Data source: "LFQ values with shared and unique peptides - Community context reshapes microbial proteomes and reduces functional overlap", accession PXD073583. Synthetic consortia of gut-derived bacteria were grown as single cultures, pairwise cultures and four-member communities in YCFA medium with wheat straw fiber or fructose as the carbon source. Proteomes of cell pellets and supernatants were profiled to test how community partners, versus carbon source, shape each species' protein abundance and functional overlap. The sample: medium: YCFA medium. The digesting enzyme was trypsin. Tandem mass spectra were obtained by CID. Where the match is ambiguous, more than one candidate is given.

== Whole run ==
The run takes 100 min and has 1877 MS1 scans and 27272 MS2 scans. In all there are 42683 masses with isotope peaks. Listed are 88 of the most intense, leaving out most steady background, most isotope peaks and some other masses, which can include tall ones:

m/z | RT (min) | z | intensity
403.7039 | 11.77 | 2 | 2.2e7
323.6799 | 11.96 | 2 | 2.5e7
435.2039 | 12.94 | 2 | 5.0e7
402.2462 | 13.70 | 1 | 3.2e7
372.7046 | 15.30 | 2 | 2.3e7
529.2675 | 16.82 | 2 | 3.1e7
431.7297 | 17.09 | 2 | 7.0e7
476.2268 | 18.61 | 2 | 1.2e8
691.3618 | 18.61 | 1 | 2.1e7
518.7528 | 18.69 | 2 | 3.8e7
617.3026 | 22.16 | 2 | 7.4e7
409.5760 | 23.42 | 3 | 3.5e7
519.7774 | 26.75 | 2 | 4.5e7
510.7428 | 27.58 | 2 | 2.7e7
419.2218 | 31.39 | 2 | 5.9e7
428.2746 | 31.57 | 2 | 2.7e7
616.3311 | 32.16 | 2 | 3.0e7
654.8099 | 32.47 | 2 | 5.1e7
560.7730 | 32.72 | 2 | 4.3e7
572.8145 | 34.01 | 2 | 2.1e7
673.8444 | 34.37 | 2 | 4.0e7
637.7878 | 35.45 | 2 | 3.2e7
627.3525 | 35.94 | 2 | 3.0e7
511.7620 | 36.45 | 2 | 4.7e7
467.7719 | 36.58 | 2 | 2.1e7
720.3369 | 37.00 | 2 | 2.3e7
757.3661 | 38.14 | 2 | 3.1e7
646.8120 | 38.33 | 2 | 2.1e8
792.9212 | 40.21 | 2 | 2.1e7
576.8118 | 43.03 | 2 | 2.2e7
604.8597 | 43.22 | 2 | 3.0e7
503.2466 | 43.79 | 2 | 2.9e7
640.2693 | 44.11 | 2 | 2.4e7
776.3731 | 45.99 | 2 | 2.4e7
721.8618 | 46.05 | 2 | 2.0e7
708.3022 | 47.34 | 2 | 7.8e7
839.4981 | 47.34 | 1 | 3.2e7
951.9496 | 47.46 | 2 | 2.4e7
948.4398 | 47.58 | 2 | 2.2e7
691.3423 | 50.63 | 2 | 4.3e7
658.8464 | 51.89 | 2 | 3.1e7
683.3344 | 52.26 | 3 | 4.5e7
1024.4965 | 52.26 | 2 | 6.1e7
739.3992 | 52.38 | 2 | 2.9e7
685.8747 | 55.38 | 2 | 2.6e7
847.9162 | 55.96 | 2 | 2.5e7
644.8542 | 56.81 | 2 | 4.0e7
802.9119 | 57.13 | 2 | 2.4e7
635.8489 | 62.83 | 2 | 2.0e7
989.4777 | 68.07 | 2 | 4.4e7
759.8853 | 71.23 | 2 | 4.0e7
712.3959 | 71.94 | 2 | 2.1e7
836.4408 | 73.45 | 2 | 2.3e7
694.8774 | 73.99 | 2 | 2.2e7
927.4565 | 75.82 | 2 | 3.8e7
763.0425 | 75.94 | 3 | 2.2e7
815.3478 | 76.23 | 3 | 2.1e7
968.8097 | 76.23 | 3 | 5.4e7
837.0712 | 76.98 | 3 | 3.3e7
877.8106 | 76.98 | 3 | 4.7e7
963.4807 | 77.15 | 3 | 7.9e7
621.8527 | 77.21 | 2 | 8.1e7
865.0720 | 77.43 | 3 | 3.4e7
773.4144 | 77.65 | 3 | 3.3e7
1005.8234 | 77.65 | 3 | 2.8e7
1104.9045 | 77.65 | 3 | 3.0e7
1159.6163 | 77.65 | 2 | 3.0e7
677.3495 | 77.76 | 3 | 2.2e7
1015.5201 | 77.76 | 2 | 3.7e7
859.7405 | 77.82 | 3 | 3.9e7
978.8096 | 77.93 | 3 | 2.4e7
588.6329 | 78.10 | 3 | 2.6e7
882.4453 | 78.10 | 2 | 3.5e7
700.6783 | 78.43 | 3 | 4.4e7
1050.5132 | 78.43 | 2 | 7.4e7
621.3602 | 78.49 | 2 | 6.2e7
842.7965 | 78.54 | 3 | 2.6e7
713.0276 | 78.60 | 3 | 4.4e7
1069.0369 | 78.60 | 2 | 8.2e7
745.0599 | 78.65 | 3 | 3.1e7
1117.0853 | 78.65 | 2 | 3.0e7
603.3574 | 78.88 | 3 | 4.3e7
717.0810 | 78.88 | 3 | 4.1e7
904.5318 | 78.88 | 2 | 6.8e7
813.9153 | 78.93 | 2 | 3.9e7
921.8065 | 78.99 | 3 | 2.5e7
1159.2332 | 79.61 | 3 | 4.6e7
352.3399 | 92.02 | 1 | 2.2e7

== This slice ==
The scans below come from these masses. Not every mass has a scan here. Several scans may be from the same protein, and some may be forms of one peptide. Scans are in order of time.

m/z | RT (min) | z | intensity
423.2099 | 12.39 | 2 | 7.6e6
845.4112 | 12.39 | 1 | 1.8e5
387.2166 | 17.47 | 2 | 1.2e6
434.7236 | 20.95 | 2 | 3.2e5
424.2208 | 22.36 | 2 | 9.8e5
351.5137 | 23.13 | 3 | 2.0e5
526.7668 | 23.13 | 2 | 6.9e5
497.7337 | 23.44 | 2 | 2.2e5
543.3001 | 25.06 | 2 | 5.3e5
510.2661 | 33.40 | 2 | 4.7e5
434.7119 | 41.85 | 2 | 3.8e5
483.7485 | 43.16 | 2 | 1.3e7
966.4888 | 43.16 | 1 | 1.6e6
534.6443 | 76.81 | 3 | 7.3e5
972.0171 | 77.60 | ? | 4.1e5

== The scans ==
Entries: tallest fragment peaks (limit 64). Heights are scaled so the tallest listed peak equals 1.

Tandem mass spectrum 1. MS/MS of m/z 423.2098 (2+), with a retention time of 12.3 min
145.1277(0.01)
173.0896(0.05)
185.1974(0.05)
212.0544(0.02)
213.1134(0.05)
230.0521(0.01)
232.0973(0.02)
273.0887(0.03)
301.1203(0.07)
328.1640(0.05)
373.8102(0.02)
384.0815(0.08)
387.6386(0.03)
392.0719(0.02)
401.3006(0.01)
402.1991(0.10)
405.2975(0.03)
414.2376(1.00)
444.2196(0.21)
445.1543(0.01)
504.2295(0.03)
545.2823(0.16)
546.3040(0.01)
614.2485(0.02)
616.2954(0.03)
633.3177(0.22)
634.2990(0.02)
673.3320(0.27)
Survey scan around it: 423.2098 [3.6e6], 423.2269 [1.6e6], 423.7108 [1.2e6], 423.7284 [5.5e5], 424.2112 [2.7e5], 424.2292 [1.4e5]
What each peak is:
- y4, 444.2196
- y5 +T, 545.2823
- y6 +A, 616.2954
- y7 +G, 673.3320
- b2 +AT, 173.0896
- b5 +GAT, 402.1991
- y7-H2O++, 328.1640
Call: ATGATPDGR
Reliability: near certain, 99%

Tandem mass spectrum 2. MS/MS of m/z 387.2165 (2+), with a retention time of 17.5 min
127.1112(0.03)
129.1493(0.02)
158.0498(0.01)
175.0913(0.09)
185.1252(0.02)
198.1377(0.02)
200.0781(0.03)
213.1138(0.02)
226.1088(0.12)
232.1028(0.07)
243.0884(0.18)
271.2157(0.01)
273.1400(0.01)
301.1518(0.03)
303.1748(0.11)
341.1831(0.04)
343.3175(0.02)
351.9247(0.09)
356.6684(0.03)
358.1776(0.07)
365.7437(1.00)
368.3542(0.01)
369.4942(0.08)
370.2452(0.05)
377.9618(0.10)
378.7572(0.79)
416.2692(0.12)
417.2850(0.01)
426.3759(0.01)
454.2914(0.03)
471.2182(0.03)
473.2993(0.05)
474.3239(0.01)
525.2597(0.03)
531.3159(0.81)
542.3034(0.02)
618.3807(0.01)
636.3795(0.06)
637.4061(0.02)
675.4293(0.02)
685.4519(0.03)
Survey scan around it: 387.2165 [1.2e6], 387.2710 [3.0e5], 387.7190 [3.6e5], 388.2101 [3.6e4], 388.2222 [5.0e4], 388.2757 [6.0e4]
What each peak is:
- y2 +QR, 303.1748
- y3 +L, 416.2692
- y4 +G, 473.2993
- b3 +QAT, 301.1518
- b4 +G, 358.1776
Call: QATGLQR
Reliability: toss-up, 60%
Runners-up: none of these (toss-up, 40%)

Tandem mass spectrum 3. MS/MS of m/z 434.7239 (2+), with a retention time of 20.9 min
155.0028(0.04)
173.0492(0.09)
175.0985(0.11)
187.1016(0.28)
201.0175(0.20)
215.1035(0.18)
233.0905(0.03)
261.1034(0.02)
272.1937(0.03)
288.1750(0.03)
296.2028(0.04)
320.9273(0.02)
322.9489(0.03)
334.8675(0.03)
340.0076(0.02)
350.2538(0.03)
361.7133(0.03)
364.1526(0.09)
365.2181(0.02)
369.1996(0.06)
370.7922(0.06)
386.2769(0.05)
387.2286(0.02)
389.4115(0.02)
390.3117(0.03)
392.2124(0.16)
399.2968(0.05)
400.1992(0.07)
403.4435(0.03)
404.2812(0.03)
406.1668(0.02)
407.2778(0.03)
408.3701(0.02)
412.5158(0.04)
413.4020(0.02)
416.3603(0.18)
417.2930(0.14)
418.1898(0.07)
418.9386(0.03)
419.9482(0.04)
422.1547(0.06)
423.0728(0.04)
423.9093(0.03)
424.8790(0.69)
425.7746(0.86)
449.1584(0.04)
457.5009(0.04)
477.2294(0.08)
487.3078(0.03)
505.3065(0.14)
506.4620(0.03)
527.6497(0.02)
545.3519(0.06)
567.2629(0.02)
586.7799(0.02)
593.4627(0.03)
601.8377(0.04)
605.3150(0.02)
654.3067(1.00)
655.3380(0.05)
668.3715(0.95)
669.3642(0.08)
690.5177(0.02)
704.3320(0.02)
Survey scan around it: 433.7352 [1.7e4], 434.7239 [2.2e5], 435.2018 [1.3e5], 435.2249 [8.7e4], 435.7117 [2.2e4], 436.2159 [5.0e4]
What each peak is:
- y4, 392.2124
- y5 +L, 505.3065
- y6 +Y, 668.3715
- b3 +AEY, 364.1526
- b4 +L, 477.2294
- y5-H2O, 487.3078
- b7-H2O, 704.3320
- y6 iso1, 669.3642
Call: AEYLGTSK
Reliability: very likely, 90%

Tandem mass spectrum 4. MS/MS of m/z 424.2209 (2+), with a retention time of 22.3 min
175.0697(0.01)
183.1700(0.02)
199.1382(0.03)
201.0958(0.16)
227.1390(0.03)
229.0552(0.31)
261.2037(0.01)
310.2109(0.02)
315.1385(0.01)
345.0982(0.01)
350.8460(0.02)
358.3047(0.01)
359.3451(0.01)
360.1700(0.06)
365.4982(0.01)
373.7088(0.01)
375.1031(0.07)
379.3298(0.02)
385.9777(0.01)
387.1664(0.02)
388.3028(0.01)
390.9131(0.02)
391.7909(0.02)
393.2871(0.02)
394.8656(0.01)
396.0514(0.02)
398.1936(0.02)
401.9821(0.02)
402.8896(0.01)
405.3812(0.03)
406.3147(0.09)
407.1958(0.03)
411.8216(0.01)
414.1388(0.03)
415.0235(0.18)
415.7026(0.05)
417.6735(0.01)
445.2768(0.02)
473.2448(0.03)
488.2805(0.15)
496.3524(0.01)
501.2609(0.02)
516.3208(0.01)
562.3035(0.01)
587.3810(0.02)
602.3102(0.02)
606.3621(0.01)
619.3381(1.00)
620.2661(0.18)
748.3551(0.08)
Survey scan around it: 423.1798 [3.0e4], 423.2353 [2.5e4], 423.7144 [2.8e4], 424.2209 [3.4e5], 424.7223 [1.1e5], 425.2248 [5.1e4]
What each peak is:
- y4, 488.2805
- y5 +M, 619.3381
- y6 +E, 748.3551
- b3 +VEM, 360.1700
- b4 +L, 473.2448
- y5-NH3, 602.3102
- parent-NH3++, 415.7026
Call: VEMLNNK
Reliability: very likely, 95%

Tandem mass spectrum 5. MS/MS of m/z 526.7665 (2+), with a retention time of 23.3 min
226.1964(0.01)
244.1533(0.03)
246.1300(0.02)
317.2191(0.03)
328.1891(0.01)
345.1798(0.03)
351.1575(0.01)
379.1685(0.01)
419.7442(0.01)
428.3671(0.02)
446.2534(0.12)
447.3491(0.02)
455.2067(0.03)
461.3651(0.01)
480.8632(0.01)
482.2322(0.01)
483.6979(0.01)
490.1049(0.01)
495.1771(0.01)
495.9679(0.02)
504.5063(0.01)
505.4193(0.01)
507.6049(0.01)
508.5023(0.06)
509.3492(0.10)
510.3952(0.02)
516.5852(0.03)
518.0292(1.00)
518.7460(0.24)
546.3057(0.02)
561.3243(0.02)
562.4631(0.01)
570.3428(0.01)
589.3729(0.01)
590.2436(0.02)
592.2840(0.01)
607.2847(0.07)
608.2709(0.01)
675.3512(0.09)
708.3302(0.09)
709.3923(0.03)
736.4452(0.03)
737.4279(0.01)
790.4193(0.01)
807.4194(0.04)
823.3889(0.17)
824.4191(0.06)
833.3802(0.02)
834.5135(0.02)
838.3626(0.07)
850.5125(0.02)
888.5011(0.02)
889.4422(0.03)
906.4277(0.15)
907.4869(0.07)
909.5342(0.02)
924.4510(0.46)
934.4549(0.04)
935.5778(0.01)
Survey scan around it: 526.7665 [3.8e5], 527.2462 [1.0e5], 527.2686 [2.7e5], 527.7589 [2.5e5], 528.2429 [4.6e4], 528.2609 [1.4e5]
What each peak is:
- y3 +AVK, 317.2191
- y4 +E, 446.2534
- y6 +FD, 708.3302
- y7 +D, 823.3889
- y8 +T, 924.4510
- b3 +KTD, 345.1798
- b5 +FD, 607.2847
- b8 +EAV, 906.4277
- b5-NH3, 590.2436
Call: KTDFDEAVK
Reliability: near certain, 99%

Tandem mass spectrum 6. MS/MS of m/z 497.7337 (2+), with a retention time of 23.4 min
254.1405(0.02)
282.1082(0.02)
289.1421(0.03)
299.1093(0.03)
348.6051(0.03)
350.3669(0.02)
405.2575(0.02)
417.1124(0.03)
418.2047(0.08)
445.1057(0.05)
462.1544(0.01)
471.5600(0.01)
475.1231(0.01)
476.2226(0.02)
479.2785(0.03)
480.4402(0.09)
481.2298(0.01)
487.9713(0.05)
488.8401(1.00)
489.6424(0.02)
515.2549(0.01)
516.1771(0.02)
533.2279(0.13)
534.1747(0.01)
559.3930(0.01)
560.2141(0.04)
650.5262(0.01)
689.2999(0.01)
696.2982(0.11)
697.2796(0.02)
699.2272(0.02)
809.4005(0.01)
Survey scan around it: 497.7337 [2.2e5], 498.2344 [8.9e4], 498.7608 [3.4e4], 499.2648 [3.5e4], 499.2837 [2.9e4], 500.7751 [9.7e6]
What each peak is:
- y3 +ENR, 418.2047
- y4 +D, 533.2279
- y5 +Y, 696.2982
- y6 +I, 809.4005
- b5-NH3, 560.2141
- b6-NH3, 689.2999
Call: QGIYDENR
Reliability: near certain, 99%

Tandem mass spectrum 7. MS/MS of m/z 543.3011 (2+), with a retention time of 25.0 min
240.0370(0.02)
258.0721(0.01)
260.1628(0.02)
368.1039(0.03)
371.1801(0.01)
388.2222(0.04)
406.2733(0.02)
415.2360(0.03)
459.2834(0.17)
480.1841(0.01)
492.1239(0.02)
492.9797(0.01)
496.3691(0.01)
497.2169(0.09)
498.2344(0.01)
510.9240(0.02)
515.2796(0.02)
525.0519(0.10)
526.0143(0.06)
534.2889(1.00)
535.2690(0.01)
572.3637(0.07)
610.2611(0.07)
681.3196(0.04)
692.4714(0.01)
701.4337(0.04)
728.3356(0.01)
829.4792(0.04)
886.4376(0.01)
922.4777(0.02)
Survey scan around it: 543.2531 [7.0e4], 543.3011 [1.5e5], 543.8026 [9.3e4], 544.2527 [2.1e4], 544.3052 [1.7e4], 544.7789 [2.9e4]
What each peak is:
- y4, 459.2834
- y5 +I, 572.3637
- y6 +E, 701.4337
- y7 +Q, 829.4792
- y7++, 415.2360
- b5-NH3, 610.2611
- b6-NH3, 681.3196
- b8-NH3, 922.4777
- parent-H2O++, 534.2889
Call: QQQEIAQLK
Reliability: very likely, 85%
Runners-up: none of these (long shot, 15%)

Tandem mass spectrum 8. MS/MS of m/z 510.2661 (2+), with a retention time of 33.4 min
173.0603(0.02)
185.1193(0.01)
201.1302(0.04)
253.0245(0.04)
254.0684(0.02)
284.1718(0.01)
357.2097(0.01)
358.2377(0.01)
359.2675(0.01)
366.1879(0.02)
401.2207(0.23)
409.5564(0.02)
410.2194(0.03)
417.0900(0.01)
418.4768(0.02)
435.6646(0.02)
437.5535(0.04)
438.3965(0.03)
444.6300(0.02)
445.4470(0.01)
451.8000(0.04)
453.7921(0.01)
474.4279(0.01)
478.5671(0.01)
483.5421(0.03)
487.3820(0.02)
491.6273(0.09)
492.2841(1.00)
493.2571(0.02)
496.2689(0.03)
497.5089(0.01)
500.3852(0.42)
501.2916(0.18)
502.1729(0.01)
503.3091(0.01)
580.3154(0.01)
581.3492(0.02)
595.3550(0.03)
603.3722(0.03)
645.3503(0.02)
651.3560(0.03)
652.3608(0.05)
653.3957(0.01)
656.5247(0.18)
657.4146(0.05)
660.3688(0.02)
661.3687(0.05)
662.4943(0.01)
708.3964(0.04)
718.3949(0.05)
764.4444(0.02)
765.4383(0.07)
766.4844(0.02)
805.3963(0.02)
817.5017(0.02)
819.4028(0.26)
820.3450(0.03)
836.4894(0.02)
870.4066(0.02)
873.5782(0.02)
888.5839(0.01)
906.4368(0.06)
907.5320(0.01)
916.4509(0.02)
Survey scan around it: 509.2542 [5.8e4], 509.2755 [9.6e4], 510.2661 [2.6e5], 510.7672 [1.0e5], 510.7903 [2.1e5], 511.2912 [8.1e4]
What each peak is:
- y3 +LVK, 359.2675
- y7, 819.4028
- y7++, 410.2194
- y8 +S, 906.4368
- b2 +LS, 201.1302
- y7-H2O++, 401.2207
- b3-H2O, 284.1718
Call: LSTDEDLVK
Reliability: likely, 65%
Runners-up: none of these (long shot, 35%)

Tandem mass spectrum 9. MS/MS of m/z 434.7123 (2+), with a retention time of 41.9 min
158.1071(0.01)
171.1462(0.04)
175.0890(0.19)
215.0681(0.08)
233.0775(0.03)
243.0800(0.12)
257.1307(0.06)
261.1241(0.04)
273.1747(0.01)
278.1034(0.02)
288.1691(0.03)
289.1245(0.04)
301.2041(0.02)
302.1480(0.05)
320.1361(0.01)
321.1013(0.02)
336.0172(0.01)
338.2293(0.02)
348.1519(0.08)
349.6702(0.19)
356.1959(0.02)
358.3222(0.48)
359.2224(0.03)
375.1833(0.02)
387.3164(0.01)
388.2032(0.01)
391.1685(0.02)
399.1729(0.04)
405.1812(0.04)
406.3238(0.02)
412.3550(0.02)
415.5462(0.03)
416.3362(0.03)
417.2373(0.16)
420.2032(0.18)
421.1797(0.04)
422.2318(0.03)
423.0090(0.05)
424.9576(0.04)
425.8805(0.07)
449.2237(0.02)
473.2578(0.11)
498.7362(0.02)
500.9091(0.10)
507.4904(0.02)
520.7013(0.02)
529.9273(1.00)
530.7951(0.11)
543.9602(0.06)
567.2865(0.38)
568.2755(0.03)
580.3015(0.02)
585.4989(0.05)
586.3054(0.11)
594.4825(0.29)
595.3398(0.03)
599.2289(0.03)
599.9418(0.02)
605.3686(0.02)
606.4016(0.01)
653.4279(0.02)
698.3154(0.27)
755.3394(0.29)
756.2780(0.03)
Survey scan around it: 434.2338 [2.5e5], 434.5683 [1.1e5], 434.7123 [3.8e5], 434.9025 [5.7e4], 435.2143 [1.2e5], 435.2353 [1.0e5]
What each peak is:
- y3 +MNR, 420.2032
- y4 +F, 567.2865
- y5 +M, 698.3154
- y5++, 349.6702
- y6 +G, 755.3394
- b3 +IGM, 302.1480
- b4 +F, 449.2237
Call: IGMFMNR
Reliability: likely, 75%
Runners-up: none of these (long shot, 25%)

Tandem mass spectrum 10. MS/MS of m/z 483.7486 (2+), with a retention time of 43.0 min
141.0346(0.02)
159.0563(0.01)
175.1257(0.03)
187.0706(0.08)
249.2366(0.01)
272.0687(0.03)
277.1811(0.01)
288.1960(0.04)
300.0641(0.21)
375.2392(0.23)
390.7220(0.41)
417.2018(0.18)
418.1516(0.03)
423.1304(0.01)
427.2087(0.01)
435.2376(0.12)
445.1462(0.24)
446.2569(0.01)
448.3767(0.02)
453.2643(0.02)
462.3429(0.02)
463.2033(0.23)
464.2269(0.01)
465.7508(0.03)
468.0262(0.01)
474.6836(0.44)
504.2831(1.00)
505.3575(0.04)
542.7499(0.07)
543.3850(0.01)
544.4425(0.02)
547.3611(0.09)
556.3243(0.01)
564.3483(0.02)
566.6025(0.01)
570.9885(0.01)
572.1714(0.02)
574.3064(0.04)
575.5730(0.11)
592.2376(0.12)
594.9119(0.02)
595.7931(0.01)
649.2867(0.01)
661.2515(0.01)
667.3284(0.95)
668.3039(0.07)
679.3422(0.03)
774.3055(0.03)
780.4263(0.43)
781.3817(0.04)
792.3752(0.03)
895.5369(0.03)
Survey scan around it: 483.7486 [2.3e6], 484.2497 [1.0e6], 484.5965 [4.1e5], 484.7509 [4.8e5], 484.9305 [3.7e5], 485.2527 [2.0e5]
What each peak is:
- y1 +R, 175.1257
- y2 +L, 288.1960
- y3 +S, 375.2392
- y4 +E, 504.2831
- y5 +Y, 667.3284
- y6 +L, 780.4263
- y6++, 390.7220
- b2 +AD, 187.0706
- b4 +LY, 463.2033
- b7 +ESL, 792.3752
Call: ADLYESLR
Reliability: near certain, 99%

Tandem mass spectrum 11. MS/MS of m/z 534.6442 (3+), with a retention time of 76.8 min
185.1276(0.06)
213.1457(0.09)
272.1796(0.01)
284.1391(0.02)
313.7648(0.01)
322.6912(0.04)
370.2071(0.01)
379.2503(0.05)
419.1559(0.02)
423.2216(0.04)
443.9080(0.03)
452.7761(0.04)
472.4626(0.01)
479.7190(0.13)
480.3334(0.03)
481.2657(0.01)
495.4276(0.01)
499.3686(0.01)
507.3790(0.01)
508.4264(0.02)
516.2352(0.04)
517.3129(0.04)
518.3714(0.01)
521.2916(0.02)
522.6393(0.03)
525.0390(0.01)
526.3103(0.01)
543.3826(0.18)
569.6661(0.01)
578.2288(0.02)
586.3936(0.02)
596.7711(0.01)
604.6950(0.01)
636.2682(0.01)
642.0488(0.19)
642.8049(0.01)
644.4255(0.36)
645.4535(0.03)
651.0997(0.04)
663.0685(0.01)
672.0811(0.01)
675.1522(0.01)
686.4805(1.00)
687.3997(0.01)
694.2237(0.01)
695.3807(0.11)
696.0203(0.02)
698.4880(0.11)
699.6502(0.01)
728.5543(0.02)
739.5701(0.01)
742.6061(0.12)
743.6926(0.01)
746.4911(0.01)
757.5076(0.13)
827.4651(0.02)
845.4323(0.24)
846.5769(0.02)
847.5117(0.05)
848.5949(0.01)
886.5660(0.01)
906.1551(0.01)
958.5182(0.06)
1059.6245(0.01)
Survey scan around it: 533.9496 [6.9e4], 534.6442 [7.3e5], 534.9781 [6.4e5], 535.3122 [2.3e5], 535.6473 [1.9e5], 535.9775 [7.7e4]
What each peak is:
- y5++, 272.1796
- y6++ +T, 322.6912
- y7 +L, 757.5076
- y7++, 379.2503
- y8++ +F, 452.7761
- y13++, 695.3807
- b8, 845.4323
- b9 +L, 958.5182
- y5-NH3, 526.3103
- y8-H2O, 886.5660
Call: VIAEDLGFLTPSVLK
Reliability: very likely, 90%

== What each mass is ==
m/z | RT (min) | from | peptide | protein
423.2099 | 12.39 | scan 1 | ATGATPDGR | Formate acetyltransferase (A0A1M5ZWD1)
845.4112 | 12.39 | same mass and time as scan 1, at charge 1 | ATGATPDGR | Formate acetyltransferase (A0A1M5ZWD1)
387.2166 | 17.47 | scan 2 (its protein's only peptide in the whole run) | QATGLQR (uncertain) | Uncharacterized protein (G0VL42), if the peptide is right (rests on one peptide)
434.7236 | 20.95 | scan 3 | AEYLGTSK | CoA-substrate-specific enzyme activase, putative (A0A1M5YTH3)
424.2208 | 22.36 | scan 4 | VEMLNNK | UDP-glucose 6-dehydrogenase (A0A1M5YMF6)
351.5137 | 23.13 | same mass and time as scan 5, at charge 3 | KTDFDEAVK | Phosphoglucomutase (A0A1M5YL40)
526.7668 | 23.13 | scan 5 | KTDFDEAVK | Phosphoglucomutase (A0A1M5YL40)
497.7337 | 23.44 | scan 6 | QGIYDENR | PD-(D/E)XK nuclease superfamily protein (A0A1M5ZEB1)
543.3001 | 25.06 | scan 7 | QQQEIAQLK | ATPase components of ABC transporters with duplicated ATPase domains (A0A1M5Z2E0)
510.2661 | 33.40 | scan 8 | LSTDEDLVK (uncertain) | dnaA, if the peptide is right
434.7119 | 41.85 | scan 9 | IGMFMNR (uncertain) | ABC transporter (A0A1M6DA52), if the peptide is right
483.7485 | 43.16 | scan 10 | ADLYESLR | M18 family aminopeptidase (A0A1M5ZKM1)
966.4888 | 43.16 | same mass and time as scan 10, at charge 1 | ADLYESLR | M18 family aminopeptidase (A0A1M5ZKM1)
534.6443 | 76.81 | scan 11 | VIAEDLGFLTPSVLK | 4-alpha-glucanotransferase (A0A1M6F4T1)
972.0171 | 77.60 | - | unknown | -